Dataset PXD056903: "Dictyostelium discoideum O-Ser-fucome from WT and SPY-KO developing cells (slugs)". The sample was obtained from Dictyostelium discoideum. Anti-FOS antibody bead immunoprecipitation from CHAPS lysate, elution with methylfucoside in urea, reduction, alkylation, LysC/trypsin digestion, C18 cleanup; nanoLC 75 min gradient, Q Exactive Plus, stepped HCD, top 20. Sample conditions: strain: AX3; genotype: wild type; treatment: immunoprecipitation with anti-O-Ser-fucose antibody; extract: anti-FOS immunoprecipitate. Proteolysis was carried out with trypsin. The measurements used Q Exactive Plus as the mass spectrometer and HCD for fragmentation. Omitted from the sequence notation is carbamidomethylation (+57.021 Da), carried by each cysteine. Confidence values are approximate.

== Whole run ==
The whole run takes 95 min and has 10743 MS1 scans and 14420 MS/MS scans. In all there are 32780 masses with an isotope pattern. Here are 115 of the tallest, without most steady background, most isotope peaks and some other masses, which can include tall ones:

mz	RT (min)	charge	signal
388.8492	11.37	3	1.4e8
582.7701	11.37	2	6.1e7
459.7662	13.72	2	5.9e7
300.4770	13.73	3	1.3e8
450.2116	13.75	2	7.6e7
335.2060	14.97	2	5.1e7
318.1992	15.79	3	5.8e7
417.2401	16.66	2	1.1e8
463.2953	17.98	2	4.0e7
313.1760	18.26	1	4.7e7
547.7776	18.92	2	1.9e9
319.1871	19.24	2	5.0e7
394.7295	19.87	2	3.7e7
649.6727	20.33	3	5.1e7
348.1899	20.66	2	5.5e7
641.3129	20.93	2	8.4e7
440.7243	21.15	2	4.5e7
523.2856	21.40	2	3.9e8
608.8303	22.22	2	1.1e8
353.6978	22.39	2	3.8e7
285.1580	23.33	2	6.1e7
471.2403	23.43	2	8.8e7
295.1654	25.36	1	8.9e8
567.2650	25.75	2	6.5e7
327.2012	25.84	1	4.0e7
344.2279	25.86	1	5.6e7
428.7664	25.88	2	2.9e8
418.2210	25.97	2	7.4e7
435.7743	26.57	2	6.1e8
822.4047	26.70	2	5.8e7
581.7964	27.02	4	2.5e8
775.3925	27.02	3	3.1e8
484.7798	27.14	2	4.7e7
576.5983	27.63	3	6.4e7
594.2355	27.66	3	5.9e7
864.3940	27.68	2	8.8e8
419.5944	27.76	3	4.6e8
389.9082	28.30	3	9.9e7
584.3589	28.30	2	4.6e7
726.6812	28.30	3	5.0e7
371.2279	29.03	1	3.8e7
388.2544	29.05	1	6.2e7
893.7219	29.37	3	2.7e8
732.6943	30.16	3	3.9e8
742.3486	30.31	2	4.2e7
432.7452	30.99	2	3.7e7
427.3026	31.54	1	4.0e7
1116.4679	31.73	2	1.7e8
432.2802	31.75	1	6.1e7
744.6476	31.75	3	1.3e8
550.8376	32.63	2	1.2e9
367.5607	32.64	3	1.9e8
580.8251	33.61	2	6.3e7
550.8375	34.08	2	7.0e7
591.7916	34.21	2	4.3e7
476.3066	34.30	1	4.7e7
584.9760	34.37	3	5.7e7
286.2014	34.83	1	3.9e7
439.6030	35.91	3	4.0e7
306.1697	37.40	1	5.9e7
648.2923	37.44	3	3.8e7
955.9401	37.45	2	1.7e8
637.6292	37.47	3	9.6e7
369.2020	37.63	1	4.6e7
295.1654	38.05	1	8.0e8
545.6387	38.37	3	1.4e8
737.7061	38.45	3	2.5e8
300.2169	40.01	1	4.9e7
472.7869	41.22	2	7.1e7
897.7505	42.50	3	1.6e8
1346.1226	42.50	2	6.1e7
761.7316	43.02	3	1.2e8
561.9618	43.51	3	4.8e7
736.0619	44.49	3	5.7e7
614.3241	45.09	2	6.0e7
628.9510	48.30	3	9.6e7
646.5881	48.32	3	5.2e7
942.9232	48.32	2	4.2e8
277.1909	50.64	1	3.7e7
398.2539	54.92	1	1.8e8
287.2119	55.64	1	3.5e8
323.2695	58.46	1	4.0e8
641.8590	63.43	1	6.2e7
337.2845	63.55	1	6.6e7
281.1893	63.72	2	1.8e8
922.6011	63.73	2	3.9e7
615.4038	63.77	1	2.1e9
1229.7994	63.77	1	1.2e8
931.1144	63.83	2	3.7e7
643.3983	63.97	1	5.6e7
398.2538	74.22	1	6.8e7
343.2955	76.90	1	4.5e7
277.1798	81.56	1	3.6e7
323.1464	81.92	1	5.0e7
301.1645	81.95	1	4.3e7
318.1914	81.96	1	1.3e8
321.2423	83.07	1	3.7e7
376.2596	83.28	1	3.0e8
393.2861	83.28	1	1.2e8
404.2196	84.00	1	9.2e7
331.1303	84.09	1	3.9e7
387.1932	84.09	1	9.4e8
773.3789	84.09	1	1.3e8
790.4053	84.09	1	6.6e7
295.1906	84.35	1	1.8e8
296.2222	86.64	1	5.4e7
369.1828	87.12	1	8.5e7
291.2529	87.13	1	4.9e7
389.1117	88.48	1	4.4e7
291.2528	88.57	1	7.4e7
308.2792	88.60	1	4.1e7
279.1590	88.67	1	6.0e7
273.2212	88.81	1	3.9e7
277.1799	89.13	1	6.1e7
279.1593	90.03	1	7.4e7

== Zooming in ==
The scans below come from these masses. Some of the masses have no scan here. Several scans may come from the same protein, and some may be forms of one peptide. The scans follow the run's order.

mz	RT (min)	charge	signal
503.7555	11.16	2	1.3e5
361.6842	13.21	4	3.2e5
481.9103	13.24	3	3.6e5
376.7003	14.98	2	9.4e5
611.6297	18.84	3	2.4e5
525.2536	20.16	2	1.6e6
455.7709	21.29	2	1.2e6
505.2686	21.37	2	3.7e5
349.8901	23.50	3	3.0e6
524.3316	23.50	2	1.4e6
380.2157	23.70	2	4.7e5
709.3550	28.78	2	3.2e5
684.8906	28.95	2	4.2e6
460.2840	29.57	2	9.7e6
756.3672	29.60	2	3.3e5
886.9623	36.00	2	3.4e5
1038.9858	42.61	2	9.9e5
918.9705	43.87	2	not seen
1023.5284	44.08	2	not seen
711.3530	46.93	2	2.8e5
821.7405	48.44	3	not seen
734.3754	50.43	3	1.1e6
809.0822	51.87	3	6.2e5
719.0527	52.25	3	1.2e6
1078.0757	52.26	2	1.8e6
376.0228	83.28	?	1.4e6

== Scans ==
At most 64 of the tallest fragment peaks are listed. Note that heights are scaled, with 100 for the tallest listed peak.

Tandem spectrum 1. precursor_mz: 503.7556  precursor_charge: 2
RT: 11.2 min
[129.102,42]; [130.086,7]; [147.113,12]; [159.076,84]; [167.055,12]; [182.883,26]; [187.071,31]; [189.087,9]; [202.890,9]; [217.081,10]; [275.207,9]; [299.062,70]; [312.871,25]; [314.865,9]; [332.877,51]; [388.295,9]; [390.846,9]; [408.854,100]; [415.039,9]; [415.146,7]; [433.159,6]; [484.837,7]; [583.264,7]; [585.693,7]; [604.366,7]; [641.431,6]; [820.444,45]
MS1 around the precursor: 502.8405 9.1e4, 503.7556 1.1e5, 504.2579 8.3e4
Sequence: DASETDIKK - high
Source protein: Heat shock protein (ddj1, Q54VQ1)
Ions assigned:
ion	m/z
y(1)-H2O	129.10
y(1)-NH3	130.09
y(1)	147.11
a(2)	159.08
b(2)	187.07
y(2)	275.21
y(3)	388.30
internal-SETD	433.16
y(5)	604.37
y(7)	820.44

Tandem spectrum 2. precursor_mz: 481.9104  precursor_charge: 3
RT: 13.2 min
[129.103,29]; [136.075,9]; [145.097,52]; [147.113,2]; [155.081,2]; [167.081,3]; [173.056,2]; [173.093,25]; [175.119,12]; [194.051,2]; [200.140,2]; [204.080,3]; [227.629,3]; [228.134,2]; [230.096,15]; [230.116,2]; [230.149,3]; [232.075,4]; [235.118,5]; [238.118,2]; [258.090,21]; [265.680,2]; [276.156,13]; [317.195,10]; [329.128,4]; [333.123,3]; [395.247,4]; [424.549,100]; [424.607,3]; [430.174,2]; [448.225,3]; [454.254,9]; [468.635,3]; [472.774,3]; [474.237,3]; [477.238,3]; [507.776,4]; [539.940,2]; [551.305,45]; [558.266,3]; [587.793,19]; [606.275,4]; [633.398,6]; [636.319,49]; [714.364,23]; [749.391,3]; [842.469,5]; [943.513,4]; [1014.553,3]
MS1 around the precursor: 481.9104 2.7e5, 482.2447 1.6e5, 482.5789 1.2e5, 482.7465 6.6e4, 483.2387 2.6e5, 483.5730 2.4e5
Sequence: TAPCATKYPHAAR - very high
Source protein: Elongation factor 1-beta (efa1B, Q9GRF8)
Ions assigned:
ion	m/z
immonium Y	136.08
a(2)	145.10
b(2)-H2O	155.08
b(2)	173.09
y(1)	175.12
internal-CA-CO	204.08
y(4)²⁺	227.63
internal-PC-CO	230.10
internal-TK	230.15
internal-CA	232.08
internal-PH	235.12
internal-PC	258.09
y(5)²⁺	276.16
y(3)	317.20
internal-APC	329.13
internal-CAT	333.12
y(11)³⁺	424.55
b(4)	430.17
y(12)³⁺	448.23
y(4)	454.25
y(9)²⁺	507.78
y(5)	551.31
internal-PCATK	558.27
y(10)²⁺	587.79
y(11)²⁺	636.32
y(6)	714.36
y(7)	842.47
y(8)	943.51
y(9)	1014.55

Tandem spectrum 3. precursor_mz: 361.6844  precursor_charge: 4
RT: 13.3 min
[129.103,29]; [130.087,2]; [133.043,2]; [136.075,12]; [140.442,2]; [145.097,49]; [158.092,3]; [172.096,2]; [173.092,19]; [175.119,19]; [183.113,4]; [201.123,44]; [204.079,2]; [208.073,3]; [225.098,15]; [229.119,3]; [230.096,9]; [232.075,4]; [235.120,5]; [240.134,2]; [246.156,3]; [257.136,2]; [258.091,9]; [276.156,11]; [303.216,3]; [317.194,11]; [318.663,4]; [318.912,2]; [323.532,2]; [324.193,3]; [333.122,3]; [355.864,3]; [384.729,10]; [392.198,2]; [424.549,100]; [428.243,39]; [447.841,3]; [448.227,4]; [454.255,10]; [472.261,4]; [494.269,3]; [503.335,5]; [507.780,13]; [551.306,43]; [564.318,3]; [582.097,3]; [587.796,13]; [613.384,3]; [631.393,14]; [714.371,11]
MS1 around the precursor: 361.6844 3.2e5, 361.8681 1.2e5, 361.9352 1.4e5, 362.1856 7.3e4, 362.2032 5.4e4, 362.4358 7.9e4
The same neutral mass as scan 2, in a different charge state and at about the same time. The peaks in common include that scan's y(4), y(5), y(5)²⁺, y(6), y(9)²⁺, y(10)²⁺, y(11)³⁺ and y(12)³⁺.
Sequence: TAPCATKYPHAAR - very high
Source protein: Elongation factor 1-beta (efa1B, Q9GRF8)
Ions assigned:
ion	m/z
immonium C(cam)	133.04
immonium Y	136.08
a(2)	145.10
y(1)-NH3	158.09
b(2)	173.09
y(1)	175.12
internal-CA-CO	204.08
internal-PC-CO	230.10
internal-CA	232.08
internal-PH	235.12
y(2)	246.16
internal-PC	258.09
y(5)²⁺	276.16
y(3)	317.19
y(11)⁴⁺	318.66
y(11)⁴⁺ 13C	318.91
internal-CAT	333.12
y(10)³⁺	392.20
y(11)³⁺	424.55
y(12)³⁺	448.23
y(4)	454.26
y(8)²⁺	472.26
y(9)²⁺	507.78
y(5)	551.31
y(10)²⁺	587.80
y(6)	714.37

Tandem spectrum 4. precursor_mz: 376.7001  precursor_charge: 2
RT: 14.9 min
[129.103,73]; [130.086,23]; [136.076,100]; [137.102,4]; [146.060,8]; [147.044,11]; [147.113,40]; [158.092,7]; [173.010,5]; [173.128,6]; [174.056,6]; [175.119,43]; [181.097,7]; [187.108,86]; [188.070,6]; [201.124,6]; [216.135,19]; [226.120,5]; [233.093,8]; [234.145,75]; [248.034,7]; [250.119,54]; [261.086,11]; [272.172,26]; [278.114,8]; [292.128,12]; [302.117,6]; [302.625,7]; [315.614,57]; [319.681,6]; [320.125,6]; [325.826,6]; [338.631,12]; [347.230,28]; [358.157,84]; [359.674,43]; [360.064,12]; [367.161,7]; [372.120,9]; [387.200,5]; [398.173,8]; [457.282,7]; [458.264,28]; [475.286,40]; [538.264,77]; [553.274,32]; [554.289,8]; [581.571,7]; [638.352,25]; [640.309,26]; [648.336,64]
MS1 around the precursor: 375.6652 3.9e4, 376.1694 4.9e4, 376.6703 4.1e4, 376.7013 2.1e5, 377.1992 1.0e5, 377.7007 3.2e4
Sequence: no confident match

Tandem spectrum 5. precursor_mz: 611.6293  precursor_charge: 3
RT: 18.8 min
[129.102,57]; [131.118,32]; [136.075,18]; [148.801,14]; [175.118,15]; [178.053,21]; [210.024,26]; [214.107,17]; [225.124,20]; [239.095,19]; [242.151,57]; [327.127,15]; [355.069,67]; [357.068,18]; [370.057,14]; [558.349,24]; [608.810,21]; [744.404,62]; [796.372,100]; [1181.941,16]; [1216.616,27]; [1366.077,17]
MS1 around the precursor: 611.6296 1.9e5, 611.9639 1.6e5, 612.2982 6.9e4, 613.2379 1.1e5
Sequence: LQSQCPSCKGEGNVIR - high
Source protein: Heat shock protein (ddj1, Q54VQ1)
Ions assigned:
ion	m/z
y(1)	175.12
b(2)-NH3	225.12
b(2)	242.15
y(11)²⁺	608.81
y(7)	744.40
y(14)²⁺	796.37
y(11)	1216.62

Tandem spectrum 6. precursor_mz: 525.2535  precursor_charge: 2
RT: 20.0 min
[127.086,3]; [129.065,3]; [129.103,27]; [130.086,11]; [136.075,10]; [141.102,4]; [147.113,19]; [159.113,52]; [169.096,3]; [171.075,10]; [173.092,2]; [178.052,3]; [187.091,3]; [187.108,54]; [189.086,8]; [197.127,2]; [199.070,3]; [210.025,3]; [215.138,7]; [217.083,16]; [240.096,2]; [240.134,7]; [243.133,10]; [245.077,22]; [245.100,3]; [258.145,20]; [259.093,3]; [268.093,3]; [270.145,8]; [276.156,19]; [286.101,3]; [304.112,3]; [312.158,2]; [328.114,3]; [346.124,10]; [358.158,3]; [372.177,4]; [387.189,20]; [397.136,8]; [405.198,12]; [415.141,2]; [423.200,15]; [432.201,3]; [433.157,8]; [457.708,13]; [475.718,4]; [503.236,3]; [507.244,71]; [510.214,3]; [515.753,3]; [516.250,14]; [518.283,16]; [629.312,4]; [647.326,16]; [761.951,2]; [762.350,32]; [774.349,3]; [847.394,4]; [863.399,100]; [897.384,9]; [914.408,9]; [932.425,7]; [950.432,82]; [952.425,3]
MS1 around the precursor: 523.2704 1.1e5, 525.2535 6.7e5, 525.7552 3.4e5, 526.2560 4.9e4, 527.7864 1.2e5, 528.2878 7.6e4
Sequence: VSTDELEEK - very high
Source protein: Elongation factor 1-beta (efa1B, Q9GRF8)
Ions assigned:
ion	m/z
y(1)-H2O	129.10
y(1)-NH3	130.09
y(1)	147.11
a(2)	159.11
b(2)-H2O	169.10
internal-ST-H2O	171.08
b(2)	187.11
internal-ST	189.09
internal-TD-H2O	199.07
internal-EL-CO	215.14
internal-TD	217.08
internal-EL	243.13
internal-DE	245.08
y(2)-H2O	258.15
internal-EE	259.09
b(3)-H2O	270.15
y(2)	276.16
internal-STD-H2O	286.10
internal-STD	304.11
internal-TDE-H2O	328.11
internal-TDE	346.12
internal-DEL	358.16
internal-ELE	372.18
y(3)-H2O	387.19
y(3)	405.20
y(7)-H2O²⁺	423.20
y(7)²⁺	432.20
internal-STDE	433.16
y(8)²⁺	475.72
precursor-H2O²⁺	516.25
y(4)	518.28
y(5)-H2O	629.31
y(5)	647.33
y(6)	762.35
b(7)	774.35
y(7)	863.40
y(8)-H2O	932.43
y(8)	950.43

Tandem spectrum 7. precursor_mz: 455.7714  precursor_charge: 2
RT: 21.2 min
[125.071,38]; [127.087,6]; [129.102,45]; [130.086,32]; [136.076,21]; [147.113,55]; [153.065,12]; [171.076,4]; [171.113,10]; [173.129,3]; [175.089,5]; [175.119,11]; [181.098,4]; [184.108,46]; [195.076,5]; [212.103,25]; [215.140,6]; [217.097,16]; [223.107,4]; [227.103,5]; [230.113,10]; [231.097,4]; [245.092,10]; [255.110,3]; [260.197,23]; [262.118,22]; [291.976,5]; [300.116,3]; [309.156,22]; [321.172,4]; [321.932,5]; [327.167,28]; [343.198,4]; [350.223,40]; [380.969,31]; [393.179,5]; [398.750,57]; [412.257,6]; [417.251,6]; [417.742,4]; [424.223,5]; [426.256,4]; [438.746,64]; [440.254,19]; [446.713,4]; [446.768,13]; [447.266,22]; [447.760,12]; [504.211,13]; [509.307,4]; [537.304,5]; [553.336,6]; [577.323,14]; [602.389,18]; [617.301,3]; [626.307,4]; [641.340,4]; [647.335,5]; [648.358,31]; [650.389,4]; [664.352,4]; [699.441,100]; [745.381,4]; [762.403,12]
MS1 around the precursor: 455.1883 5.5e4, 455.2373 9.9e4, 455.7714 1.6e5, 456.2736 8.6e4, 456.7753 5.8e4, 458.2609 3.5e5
Sequence: NPPTQIIK - high
Source protein: Heat shock protein (ddj1, Q54VQ1)
Ions assigned:
ion	m/z
y(1)-H2O	129.10
y(1)-NH3	130.09
y(1)	147.11
a(2)	184.11
b(2)-NH3	195.08
b(2)	212.10
internal-TQ	230.11
y(2)	260.20
b(3)	309.16
internal-PTQ	327.17
internal-TQI	343.20
y(6)²⁺	350.22
b(4)-NH3	393.18
y(7)²⁺	398.75
internal-PTQI	440.25
precursor-H2O²⁺	446.77
internal-PPTQI	537.30
internal-PTQII	553.34
y(5)	602.39
internal-PPTQII	650.39
y(6)	699.44

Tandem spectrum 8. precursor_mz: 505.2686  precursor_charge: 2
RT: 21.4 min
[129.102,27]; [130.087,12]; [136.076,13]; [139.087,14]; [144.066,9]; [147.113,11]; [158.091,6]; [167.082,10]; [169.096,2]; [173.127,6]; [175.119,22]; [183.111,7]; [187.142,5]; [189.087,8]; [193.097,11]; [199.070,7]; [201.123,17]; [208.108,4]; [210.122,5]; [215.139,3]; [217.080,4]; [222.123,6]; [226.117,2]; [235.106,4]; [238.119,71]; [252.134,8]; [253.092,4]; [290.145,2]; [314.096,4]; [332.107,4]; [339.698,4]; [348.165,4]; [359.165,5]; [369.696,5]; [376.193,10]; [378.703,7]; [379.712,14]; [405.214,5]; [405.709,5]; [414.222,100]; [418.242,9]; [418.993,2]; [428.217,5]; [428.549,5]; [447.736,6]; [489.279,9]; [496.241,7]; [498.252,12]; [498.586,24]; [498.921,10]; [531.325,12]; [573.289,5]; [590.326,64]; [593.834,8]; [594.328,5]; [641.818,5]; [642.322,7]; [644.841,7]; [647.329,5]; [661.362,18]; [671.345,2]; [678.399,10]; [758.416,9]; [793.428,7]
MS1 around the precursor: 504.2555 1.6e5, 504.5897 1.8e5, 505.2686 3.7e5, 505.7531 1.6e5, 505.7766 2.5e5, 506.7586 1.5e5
Sequence: unidentified

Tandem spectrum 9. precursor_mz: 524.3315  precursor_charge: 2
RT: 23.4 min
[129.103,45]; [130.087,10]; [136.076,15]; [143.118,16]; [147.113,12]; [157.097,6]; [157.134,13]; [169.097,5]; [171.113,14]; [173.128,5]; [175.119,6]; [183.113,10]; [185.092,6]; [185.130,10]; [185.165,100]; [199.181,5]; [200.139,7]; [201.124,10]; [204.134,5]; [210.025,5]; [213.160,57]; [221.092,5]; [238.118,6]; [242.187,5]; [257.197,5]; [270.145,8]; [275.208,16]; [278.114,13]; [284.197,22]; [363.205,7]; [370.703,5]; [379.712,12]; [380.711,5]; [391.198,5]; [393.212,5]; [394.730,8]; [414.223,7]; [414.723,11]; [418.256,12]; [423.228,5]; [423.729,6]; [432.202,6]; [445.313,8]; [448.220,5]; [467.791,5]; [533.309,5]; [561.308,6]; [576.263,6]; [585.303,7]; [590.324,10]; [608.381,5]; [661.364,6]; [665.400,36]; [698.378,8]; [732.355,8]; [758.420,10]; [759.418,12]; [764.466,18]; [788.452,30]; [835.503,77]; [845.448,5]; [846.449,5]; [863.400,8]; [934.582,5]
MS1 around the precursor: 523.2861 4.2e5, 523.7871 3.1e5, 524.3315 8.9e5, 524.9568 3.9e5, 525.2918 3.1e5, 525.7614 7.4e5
Sequence: LVAVGYGIKK - very high
Source protein: Elongation factor 1-beta (efa1B, Q9GRF8)
Ions assigned:
ion	m/z
y(1)-H2O	129.10
y(1)-NH3	130.09
immonium Y	136.08
internal-VA-CO	143.12
y(1)	147.11
internal-VG	157.10
internal-VA	171.11
a(2)	185.17
b(2)	213.16
internal-GY	221.09
internal-IK	242.19
y(2)-H2O	257.20
y(2)	275.21
internal-GYG	278.11
b(3)	284.20
internal-AVGY	391.20
y(8)²⁺	418.26
y(4)	445.31
y(9)²⁺	467.79
y(5)	608.38
y(6)	665.40
y(7)	764.47
y(8)	835.50

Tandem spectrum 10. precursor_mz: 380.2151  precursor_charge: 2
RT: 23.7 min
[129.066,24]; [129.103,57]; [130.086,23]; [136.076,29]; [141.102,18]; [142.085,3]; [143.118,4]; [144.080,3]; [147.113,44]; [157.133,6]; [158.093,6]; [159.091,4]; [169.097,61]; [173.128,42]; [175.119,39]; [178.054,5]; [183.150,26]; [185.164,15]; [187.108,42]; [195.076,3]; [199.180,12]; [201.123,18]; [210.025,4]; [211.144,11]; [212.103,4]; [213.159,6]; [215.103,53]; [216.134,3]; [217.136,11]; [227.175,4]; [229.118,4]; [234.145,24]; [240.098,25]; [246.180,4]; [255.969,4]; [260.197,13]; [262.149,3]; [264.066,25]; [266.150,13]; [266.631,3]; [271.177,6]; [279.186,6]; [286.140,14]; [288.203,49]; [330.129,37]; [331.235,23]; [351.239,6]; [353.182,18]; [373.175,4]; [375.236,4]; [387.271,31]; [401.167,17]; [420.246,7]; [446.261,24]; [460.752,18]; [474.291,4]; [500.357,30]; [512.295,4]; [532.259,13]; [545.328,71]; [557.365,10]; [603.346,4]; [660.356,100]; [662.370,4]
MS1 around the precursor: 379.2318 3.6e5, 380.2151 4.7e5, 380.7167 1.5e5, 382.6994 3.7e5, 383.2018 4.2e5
Sequence: VDVDALK - very high
Source protein: Putative thioredoxin-5 (trxE, Q54KN7)
Ions assigned:
ion	m/z
y(1)-H2O	129.10
y(1)-NH3	130.09
y(1)	147.11
a(2)	187.11
b(2)	215.10
y(2)	260.20
internal-VDA	286.14
internal-DVD	330.13
y(3)	331.24
internal-DVDA	401.17
y(4)	446.26
y(5)	545.33
y(6)	660.36

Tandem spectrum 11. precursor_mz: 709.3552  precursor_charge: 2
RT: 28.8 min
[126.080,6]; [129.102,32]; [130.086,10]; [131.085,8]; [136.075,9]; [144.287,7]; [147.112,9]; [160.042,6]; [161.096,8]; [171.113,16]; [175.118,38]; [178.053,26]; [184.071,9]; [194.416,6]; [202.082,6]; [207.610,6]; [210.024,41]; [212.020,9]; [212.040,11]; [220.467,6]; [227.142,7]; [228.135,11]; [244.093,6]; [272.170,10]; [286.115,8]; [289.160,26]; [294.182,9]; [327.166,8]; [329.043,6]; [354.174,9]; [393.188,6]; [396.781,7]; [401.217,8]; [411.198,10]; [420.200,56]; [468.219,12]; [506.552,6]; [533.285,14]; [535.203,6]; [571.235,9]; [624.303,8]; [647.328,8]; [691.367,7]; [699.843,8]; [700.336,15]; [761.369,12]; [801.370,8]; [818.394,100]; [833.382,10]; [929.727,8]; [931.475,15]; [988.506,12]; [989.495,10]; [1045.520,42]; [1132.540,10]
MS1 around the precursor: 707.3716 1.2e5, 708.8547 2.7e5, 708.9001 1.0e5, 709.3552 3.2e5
Sequence: LGGGSGGLGNNIMNR selected as M+1 - very high
Source protein: GYF domain-containing protein (DDB_G0279309, Q54WZ1)
Ions assigned:
ion	m/z
b(2)	171.11
y(1)	175.12
internal-GGS-H2O	184.07
internal-GGS	202.08
b(3)	228.14
internal-GNN	286.12
y(2)	289.16
b(5)-H2O	354.17
b(6)-H2O	411.20
y(3)	420.20
b(7)-H2O	468.22
y(4)	533.29
y(5)	647.33
precursor-H2O²⁺	699.84
precursor-NH3²⁺	700.34
y(6)	761.37
y(7)-NH3	801.37
y(7)	818.39
y(8)	931.48
y(9)	988.51
y(10)	1045.52
y(11)	1132.54

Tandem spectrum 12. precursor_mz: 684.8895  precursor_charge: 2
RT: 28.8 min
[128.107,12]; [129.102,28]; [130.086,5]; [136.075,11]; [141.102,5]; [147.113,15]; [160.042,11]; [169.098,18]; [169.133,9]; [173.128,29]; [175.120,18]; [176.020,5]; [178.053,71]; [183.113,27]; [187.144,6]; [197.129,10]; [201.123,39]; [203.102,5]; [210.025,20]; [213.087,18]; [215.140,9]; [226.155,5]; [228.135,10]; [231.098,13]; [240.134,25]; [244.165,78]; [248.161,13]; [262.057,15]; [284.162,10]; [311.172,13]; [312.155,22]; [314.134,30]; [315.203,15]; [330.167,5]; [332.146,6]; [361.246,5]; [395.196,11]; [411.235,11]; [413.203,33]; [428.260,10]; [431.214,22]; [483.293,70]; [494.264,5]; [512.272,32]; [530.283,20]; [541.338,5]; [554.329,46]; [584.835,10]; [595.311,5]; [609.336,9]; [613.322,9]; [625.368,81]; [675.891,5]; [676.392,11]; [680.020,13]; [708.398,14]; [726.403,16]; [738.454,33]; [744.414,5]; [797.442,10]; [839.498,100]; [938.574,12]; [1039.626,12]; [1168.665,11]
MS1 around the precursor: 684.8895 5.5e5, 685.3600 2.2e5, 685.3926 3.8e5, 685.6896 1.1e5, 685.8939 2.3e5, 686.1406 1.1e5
Sequence: VTETVTIAAPAAPK - very high
Source protein: Elongation factor 1-beta (efa1B, Q9GRF8)
Ions assigned:
ion	m/z
y(1)-H2O	129.10
y(1)-NH3	130.09
internal-AP-CO	141.10
y(1)	147.11
internal-AP	169.10
a(2)	173.13
b(2)-H2O	183.11
internal-TI-CO	187.14
internal-TI-H2O	197.13
b(2)	201.12
internal-TE-CO	203.10
internal-TE-H2O	213.09
internal-TI	215.14
y(2)-H2O	226.16
internal-TE	231.10
internal-AAP	240.13
y(2)	244.17
internal-AAPA	311.17
b(3)-H2O	312.16
internal-TET-H2O	314.13
y(3)	315.20
b(3)	330.17
internal-TET	332.15
b(4)-H2O	413.20
b(4)	431.21
y(5)	483.29
b(5)-H2O	512.27
b(5)	530.28
y(6)	554.33
y(12)²⁺	584.84
b(6)-H2O	613.32
y(7)	625.37
precursor-H2O²⁺	675.89
b(7)-H2O	726.40
y(8)	738.45
b(7)	744.41
b(8)-H2O	797.44
y(9)	839.50
y(10)	938.57
y(11)	1039.63
y(12)	1168.67

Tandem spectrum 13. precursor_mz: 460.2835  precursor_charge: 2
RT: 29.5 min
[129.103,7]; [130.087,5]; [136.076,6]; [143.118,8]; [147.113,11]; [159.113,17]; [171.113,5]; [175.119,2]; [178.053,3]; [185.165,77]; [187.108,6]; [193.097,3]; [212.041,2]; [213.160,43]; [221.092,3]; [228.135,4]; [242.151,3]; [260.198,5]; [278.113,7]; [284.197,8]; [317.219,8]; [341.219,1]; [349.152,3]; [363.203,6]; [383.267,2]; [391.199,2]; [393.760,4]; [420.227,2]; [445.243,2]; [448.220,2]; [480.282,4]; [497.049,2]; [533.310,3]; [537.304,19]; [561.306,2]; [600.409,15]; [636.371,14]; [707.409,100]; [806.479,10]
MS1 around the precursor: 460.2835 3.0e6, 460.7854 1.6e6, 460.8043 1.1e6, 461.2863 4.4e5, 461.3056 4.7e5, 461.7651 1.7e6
Compared with scan 9, this peptide measures about 128.10 Da lighter. Recurring here: scan 9's b(2), b(3) and y(1). Moved by the same mass: scan 9's y(4) to 317.22 (y(3) here), y(5) to 480.28 (y(4) here), y(6) to 537.30 (y(5) here), y(7) to 636.37 (y(6) here), y(8) to 707.41 (y(7) here).
Sequence: LVAVGYGIK - very high
Source protein: Elongation factor 1-beta (efa1B, Q9GRF8)
Ions assigned:
ion	m/z
y(1)-H2O	129.10
y(1)-NH3	130.09
immonium Y	136.08
internal-VA-CO	143.12
y(1)	147.11
internal-VA	171.11
a(2)	185.17
internal-GY-CO	193.10
b(2)	213.16
internal-GY	221.09
internal-AVG	228.14
y(2)	260.20
internal-GYG	278.11
b(3)	284.20
y(3)	317.22
b(4)	383.27
internal-AVGY	391.20
y(4)	480.28
y(5)	537.30
y(6)	636.37
y(7)	707.41
y(8)	806.48

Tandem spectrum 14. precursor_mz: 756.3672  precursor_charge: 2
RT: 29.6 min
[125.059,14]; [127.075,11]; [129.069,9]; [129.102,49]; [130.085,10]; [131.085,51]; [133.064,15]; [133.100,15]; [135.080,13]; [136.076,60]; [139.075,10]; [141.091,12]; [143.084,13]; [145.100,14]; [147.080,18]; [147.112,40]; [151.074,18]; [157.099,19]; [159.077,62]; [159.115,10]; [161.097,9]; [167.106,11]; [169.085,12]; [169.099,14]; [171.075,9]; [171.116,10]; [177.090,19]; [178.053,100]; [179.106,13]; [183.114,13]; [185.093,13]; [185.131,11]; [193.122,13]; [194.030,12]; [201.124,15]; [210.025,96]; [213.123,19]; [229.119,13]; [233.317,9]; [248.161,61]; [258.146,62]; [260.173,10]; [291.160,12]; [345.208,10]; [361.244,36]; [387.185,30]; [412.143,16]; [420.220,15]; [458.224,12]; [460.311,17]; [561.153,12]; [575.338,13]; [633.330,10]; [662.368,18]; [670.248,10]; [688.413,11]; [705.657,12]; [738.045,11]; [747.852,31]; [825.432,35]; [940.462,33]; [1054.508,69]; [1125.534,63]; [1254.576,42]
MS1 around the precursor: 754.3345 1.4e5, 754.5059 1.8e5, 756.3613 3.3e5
Sequence: TGVEANDYSDVITK - very high
Source protein: Emp24/gp25L/p24 family protein (empD, Q769F6)
Ions assigned:
ion	m/z
y(1)-H2O	129.10
y(1)-NH3	130.09
immonium Y	136.08
y(1)	147.11
internal-GV	157.10
b(2)	159.08
internal-VE-CO	201.12
internal-VE	229.12
y(2)	248.16
b(3)	258.15
y(3)	361.24
b(4)	387.19
b(5)	458.22
y(4)	460.31
y(5)	575.34
y(6)	662.37
precursor-NH3²⁺	747.85
y(7)	825.43
y(8)	940.46
y(9)	1054.51
y(10)	1125.53
y(11)	1254.58

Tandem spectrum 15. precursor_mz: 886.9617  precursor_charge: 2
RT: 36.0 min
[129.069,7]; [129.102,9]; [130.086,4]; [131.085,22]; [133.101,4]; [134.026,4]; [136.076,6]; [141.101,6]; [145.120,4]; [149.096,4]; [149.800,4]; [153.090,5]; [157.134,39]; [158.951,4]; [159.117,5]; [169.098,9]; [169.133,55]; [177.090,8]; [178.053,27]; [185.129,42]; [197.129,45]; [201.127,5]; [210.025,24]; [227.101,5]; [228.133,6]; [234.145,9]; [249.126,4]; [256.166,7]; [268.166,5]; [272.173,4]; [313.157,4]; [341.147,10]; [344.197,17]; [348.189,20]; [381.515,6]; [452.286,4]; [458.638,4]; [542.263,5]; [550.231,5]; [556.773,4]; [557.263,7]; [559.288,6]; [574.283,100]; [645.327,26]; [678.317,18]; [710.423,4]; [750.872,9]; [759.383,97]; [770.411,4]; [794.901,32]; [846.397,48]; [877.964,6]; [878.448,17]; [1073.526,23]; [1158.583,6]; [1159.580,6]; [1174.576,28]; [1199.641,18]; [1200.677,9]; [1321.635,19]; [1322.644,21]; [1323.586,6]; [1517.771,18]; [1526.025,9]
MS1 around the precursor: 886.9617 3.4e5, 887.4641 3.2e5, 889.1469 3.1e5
Sequence: AIAPVFTNISNAPENSK - very high
Source protein: Putative thioredoxin-5 (trxE, Q54KN7)
Ions assigned:
ion	m/z
y(1)-H2O	129.10
y(1)-NH3	130.09
internal-AP-CO	141.10
a(2)	157.13
internal-AP	169.10
internal-PV-CO	169.13
b(2)	185.13
internal-PV	197.13
internal-PE	227.10
internal-NI	228.13
y(2)	234.15
internal-FT	249.13
b(3)	256.17
internal-APV	268.17
internal-PEN	341.15
internal-PVF	344.20
y(3)	348.19
b(5)	452.29
y(5)-NH3	557.26
internal-PVFTN	559.29
y(5)	574.28
y(6)	645.33
y(14)-NH3²⁺	750.87
y(14)²⁺	759.38
y(15)²⁺	794.90
y(8)	846.40
precursor-H2O²⁺	877.96
precursor-NH3²⁺	878.45
y(10)	1073.53
y(11)	1174.58
b(12)	1199.64
y(12)	1321.64
y(12) 13C	1322.64
y(14)	1517.77

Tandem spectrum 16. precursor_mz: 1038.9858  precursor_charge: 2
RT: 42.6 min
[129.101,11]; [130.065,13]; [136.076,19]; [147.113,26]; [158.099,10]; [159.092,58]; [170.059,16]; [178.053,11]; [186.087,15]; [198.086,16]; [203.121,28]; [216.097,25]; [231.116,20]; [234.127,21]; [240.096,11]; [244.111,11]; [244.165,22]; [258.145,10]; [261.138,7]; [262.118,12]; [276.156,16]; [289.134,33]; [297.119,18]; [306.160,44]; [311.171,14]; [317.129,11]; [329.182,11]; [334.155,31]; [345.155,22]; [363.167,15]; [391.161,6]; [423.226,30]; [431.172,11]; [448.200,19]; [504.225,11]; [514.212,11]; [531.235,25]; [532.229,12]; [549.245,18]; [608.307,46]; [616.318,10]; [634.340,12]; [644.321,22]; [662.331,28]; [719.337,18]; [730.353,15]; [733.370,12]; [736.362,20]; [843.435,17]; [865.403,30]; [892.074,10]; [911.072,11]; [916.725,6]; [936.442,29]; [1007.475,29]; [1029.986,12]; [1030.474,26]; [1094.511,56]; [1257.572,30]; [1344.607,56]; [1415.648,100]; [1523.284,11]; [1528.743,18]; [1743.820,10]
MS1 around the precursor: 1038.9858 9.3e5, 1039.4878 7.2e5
Sequence: WFNTIASYSAAEQGQFEK - very high
Source protein: Elongation factor 1-beta (efa1B, Q9GRF8)
Ions assigned:
ion	m/z
y(1)-H2O	129.10
immonium Y	136.08
y(1)	147.11
immonium W	159.09
internal-QG	186.09
internal-NT-H2O	198.09
internal-NT	216.10
y(2)-H2O	258.15
internal-FN	262.12
y(2)	276.16
a(2)	306.16
internal-NTI-H2O	311.17
internal-NTI	329.18
b(2)	334.16
internal-FNT-H2O	345.16
internal-FNT	363.17
y(3)	423.23
b(3)-NH3	431.17
b(3)	448.20
b(4)-H2O	531.24
b(4)	549.25
y(5)	608.31
a(5)	634.34
b(5)-H2O	644.32
b(5)	662.33
y(6)-NH3	719.34
b(6)	733.37
y(6)	736.36
y(7)	865.40
y(8)	936.44
y(9)	1007.48
precursor-H2O²⁺	1029.99
precursor-NH3²⁺	1030.47
y(10)	1094.51
y(11)	1257.57
y(12)	1344.61
y(13)	1415.65
y(14)	1528.74
y(16)	1743.82

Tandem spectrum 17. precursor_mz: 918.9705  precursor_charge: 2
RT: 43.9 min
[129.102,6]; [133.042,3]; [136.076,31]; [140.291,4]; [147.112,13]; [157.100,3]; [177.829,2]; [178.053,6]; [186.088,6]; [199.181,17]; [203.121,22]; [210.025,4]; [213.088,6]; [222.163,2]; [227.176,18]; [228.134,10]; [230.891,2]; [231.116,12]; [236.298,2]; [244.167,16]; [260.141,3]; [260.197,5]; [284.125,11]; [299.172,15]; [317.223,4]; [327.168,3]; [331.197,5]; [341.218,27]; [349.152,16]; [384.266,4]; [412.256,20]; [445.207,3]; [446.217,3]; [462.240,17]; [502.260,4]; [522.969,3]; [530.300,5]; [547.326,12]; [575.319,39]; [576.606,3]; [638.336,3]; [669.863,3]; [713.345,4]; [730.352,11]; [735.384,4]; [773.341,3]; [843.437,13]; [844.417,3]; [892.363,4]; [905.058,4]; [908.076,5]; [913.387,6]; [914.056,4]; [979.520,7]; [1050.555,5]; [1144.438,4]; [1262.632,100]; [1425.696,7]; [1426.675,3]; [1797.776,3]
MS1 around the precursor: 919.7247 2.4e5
Sequence: LLNAYPDAPFSSVSDLK - very high
Source protein: GYF domain-containing protein (DDB_G0279309, Q54WZ1)
Ions assigned:
ion	m/z
y(1)-H2O	129.10
immonium Y	136.08
y(1)	147.11
internal-NA	186.09
a(2)	199.18
internal-PD	213.09
b(2)	227.18
internal-LN	228.13
y(2)	260.20
internal-PDA	284.13
internal-LNA	299.17
b(3)	341.22
internal-NAY	349.15
b(4)	412.26
a(5)	547.33
b(5)	575.32
y(13)²⁺	713.35
y(7)	735.38
y(9)	979.52
y(10)	1050.56
y(12)	1262.63
y(13)	1425.70

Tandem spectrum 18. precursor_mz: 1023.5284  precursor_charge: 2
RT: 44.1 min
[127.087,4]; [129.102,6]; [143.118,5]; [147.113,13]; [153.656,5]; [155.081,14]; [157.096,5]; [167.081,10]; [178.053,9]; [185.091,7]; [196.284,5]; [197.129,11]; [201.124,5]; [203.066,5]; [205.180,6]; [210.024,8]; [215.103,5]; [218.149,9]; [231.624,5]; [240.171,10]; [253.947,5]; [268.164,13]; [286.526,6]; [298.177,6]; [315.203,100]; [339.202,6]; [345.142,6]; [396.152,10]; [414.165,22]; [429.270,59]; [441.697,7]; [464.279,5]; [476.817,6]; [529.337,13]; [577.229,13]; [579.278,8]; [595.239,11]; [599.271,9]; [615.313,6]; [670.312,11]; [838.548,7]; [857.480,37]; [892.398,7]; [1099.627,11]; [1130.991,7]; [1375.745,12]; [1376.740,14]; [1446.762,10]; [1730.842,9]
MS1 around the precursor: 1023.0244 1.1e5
Sequence: SDEPGLAFESSSPVITIPAK selected as M+1 - very high
Source protein: GYF domain-containing protein (DDB_G0279309, Q54WZ1)
Ions assigned:
ion	m/z
internal-PG-CO	127.09
y(1)-H2O	129.10
y(1)	147.11
internal-PG	155.08
internal-SP-CO	157.10
internal-SP-H2O	167.08
internal-SP	185.09
internal-PV	197.13
y(2)-NH3	201.12
b(2)	203.07
y(2)	218.15
internal-PGL	268.16
y(3)-NH3	298.18
y(3)	315.20
internal-PGLA	339.20
y(5)	529.34
b(6)	599.27
internal-PGLAFE	615.31
b(7)	670.31
y(8)	838.55
y(17)²⁺	857.48
y(11)	1099.63
y(13)	1375.75
y(13) 13C	1376.74
y(14)	1446.76
b(17)	1730.84

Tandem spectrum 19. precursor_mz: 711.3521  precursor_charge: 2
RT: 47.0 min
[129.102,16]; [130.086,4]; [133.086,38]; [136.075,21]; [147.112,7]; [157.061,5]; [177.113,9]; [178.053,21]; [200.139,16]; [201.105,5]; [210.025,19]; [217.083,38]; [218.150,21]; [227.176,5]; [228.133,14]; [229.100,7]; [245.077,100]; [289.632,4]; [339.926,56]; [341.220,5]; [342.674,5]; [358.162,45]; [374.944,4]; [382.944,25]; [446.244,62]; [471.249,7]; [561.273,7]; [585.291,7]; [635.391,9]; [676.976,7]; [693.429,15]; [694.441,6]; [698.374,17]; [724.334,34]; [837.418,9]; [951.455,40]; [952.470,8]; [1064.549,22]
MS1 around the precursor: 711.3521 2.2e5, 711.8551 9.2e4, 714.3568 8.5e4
Sequence: DELLNLYDPMAK - very high
Source protein: GYF domain-containing protein (DDB_G0279309, Q54WZ1)
Ions assigned:
ion	m/z
y(1)-H2O	129.10
y(1)-NH3	130.09
immonium Y	136.08
y(1)	147.11
y(2)-H2O	200.14
internal-PM-CO	201.11
a(2)	217.08
y(2)	218.15
internal-LL	227.18
internal-LN	228.13
internal-PM	229.10
b(2)	245.08
internal-LLN	341.22
b(3)	358.16
y(4)	446.24
b(4)	471.25
y(5)	561.27
b(5)	585.29
b(6)	698.37
y(6)	724.33
y(7)	837.42
y(8)	951.46
y(9)	1064.55

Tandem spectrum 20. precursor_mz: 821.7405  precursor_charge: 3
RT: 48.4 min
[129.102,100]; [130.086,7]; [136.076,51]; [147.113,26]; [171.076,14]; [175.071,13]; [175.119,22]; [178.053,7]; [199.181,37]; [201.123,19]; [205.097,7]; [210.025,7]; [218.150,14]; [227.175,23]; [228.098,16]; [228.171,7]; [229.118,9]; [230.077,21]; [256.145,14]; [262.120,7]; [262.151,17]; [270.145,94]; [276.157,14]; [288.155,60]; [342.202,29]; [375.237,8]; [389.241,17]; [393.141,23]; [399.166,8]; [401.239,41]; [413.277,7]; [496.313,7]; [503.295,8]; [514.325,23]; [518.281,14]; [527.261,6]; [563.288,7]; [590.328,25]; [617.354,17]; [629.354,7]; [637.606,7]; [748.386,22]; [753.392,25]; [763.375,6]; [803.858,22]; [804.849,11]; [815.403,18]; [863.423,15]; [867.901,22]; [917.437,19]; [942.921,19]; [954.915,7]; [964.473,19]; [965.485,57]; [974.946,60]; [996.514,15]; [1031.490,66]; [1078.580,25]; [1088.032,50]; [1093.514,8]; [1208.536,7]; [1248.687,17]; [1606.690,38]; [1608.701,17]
Sequence: SSILLDVKPWDDETDMVELEK selected as M+1 - very high
Source protein: Elongation factor 1-beta (efa1B, Q9GRF8)
Ions assigned:
ion	m/z
y(1)-H2O	129.10
y(1)-NH3	130.09
y(1)	147.11
b(2)	175.07
internal-IL-CO	199.18
internal-SI	201.12
internal-IL	227.18
internal-VK	228.17
internal-LD	229.12
b(3)-H2O	270.15
y(2)	276.16
b(3)	288.16
internal-LLD	342.20
y(3)	389.24
internal-PWD	399.17
b(4)	401.24
b(5)-H2O	496.31
b(5)	514.33
y(4)	518.28
internal-KPWD	527.26
y(5)	617.35
b(6)	629.35
y(6)	748.39
y(13)²⁺	803.86
precursor-H2O³⁺	815.40
y(7)	863.42
y(14)²⁺	867.90
y(15)²⁺	917.44
y(8)	964.47
y(8) 13C	965.49
y(16)²⁺	974.95
y(17)²⁺	1031.49
y(18)²⁺	1088.03
y(9)	1093.51
y(10)	1208.54
y(13)	1606.69

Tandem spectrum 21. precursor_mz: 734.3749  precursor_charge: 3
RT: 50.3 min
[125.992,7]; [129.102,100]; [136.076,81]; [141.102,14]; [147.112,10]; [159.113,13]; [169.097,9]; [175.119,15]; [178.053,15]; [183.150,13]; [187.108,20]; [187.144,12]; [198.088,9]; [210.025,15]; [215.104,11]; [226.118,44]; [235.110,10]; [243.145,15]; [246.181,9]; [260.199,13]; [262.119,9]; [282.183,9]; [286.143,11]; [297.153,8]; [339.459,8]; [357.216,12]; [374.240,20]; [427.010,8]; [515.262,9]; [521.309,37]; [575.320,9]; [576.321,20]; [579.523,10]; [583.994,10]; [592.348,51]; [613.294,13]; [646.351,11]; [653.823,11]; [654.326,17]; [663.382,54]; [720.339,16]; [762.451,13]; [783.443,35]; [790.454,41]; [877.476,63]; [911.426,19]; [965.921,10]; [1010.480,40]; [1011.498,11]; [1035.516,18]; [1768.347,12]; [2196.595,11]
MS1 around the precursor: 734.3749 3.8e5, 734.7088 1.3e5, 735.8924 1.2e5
Sequence: IKDFEDYVQSVDVAAFNKI - high
Source protein: Elongation factor 1-beta (efa1B, Q9GRF8)
Ions assigned:
ion	m/z
immonium Y	136.08
internal-SV-CO	159.11
internal-SV-H2O	169.10
internal-SV	187.11
internal-VD	215.10
internal-NK	243.15
y(2)	260.20
internal-FN	262.12
internal-DVA	286.14
b(3)	357.22
y(3)	374.24
y(4)	521.31
y(5)-NH3	575.32
y(5)	592.35
b(10)²⁺	613.29
y(6)-NH3	646.35
b(11)-H2O²⁺	653.82
b(11)-H2O²⁺ 13C	654.33
y(6)	663.38
b(12)²⁺	720.34
y(7)	762.45
y(8)	877.48
b(7)	911.43
b(8)	1010.48
b(18)²⁺	1035.52

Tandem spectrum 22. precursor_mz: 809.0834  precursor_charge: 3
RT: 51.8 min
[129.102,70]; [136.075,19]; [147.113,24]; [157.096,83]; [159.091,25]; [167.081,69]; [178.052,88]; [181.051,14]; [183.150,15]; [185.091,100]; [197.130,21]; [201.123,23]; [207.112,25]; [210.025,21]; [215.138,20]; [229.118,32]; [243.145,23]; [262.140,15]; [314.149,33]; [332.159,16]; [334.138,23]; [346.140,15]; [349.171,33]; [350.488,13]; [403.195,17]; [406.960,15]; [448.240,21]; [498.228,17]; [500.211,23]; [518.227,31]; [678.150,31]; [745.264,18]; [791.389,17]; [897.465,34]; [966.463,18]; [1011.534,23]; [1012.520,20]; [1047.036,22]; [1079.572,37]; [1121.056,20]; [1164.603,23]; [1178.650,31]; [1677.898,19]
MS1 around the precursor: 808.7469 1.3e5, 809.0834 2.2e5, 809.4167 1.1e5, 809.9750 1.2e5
Sequence: PSFADLTTENGLVELNKFVSDK selected as M+1 - very high
Source protein: Elongation factor 1-beta (efa1B, Q9GRF8)
Ions assigned:
ion	m/z
y(1)-H2O	129.10
y(1)	147.11
a(2)	157.10
b(2)-H2O	167.08
b(2)	185.09
internal-LT-H2O	197.13
internal-DL-CO	201.12
internal-LT	215.14
internal-DL	229.12
internal-NK	243.15
y(2)	262.14
b(3)-H2O	314.15
b(3)	332.16
internal-FAD	334.14
y(3)	349.17
b(4)	403.20
y(4)	448.24
b(5)-H2O	500.21
b(5)	518.23
y(16)²⁺	897.47
y(18)²⁺	1011.53
y(19)²⁺	1047.04
y(9)	1079.57
y(10)	1178.65

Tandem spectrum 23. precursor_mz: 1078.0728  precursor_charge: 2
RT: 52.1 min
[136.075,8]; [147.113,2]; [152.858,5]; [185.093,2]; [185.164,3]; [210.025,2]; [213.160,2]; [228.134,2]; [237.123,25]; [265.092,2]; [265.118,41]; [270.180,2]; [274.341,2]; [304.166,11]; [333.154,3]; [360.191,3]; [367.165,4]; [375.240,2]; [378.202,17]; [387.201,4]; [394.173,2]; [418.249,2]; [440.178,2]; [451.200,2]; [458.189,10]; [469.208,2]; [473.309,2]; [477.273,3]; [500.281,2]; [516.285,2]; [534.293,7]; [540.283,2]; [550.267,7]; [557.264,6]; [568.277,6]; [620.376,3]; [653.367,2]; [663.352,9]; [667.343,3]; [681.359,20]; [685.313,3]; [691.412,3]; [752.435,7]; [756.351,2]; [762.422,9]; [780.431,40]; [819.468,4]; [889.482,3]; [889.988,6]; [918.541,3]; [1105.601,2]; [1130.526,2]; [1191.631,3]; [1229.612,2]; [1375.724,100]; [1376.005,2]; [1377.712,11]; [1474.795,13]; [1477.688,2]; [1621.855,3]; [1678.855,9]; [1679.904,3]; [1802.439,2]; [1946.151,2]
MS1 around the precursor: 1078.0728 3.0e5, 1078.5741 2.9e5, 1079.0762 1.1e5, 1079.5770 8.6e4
Sequence: TYIVGFVPSSADVQAFNLVK - very high
Source protein: Elongation factor 1-beta (efa1B, Q9GRF8)
Ions assigned:
ion	m/z
immonium Y	136.08
y(1)	147.11
internal-PS	185.09
internal-IV-CO	185.16
internal-IV	213.16
internal-VQ	228.13
a(2)	237.12
b(2)	265.12
internal-IVG	270.18
internal-VGF	304.17
internal-AFN	333.15
b(3)-H2O	360.19
b(3)	378.20
internal-PSSAD	458.19
y(4)	473.31
b(4)	477.27
b(5)-H2O	516.29
b(5)	534.29
y(5)	620.38
a(6)	653.37
b(6)-H2O	663.35
b(6)	681.36
y(6)	691.41
a(7)	752.44
b(7)-H2O	762.42
b(7)	780.43
y(7)	819.47
y(17)²⁺	889.48
y(17)²⁺ 13C	889.99
y(8)	918.54
y(11)	1191.63
y(13)	1375.72
y(14)	1474.80
y(15)	1621.86

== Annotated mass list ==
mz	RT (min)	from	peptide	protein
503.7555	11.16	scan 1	DASETDIKK	ddj1
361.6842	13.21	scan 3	TAPCATKYPHAAR	efa1B
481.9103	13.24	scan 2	TAPCATKYPHAAR	efa1B
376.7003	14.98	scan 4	unknown	-
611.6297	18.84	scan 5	LQSQCPSCKGEGNVIR	ddj1
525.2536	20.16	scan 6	VSTDELEEK	efa1B
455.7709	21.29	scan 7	NPPTQIIK	ddj1
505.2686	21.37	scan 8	unknown	-
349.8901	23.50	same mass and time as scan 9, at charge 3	LVAVGYGIKK	efa1B
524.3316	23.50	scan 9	LVAVGYGIKK	efa1B
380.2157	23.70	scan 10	VDVDALK	trxE
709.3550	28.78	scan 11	LGGGSGGLGNNIMNR selected as M+1	GYF domain-containing protein (Q54WZ1)
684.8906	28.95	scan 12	VTETVTIAAPAAPK	efa1B
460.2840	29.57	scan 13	LVAVGYGIK	efa1B
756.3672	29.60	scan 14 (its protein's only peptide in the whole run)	TGVEANDYSDVITK	empD (rests on one peptide)
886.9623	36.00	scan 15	AIAPVFTNISNAPENSK	trxE
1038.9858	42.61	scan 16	WFNTIASYSAAEQGQFEK	efa1B
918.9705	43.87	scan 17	LLNAYPDAPFSSVSDLK	GYF domain-containing protein (Q54WZ1)
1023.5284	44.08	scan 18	SDEPGLAFESSSPVITIPAK selected as M+1	GYF domain-containing protein (Q54WZ1)
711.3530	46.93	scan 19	DELLNLYDPMAK	GYF domain-containing protein (Q54WZ1)
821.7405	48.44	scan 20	SSILLDVKPWDDETDMVELEK selected as M+1	efa1B
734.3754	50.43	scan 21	IKDFEDYVQSVDVAAFNKI	efa1B
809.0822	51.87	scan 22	PSFADLTTENGLVELNKFVSDK selected as M+1	efa1B
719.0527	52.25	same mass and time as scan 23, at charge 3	TYIVGFVPSSADVQAFNLVK	efa1B
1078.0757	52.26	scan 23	TYIVGFVPSSADVQAFNLVK	efa1B
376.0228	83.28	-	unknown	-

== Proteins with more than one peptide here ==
- Scans 1, 5 and 7: 3 peptides of Heat shock protein (ddj1, Q54VQ1). These scans cover residues 15-23, 180-195 and 297-304 of its 411 residues.
- Scans 2, 3, 6, 9, 12, 13, 16, 20, 21, 22 and 23: 10 peptides of Elongation factor 1-beta (efa1B, Q9GRF8). These scans cover residues 2-88, 131-151, 168-177 and 189-216 of its 216 residues.
- Scans 10 and 15: 2 peptides of Putative thioredoxin-5 (trxE, Q54KN7). These scans cover residues 35-51 and 57-63 of its 105 residues.
- Scans 11, 17, 18 and 19: 4 peptides of GYF domain-containing protein (DDB_G0279309, Q54WZ1). These scans cover residues 178-189, 226-240, 326-342 and 1172-1191 of its 1208 residues.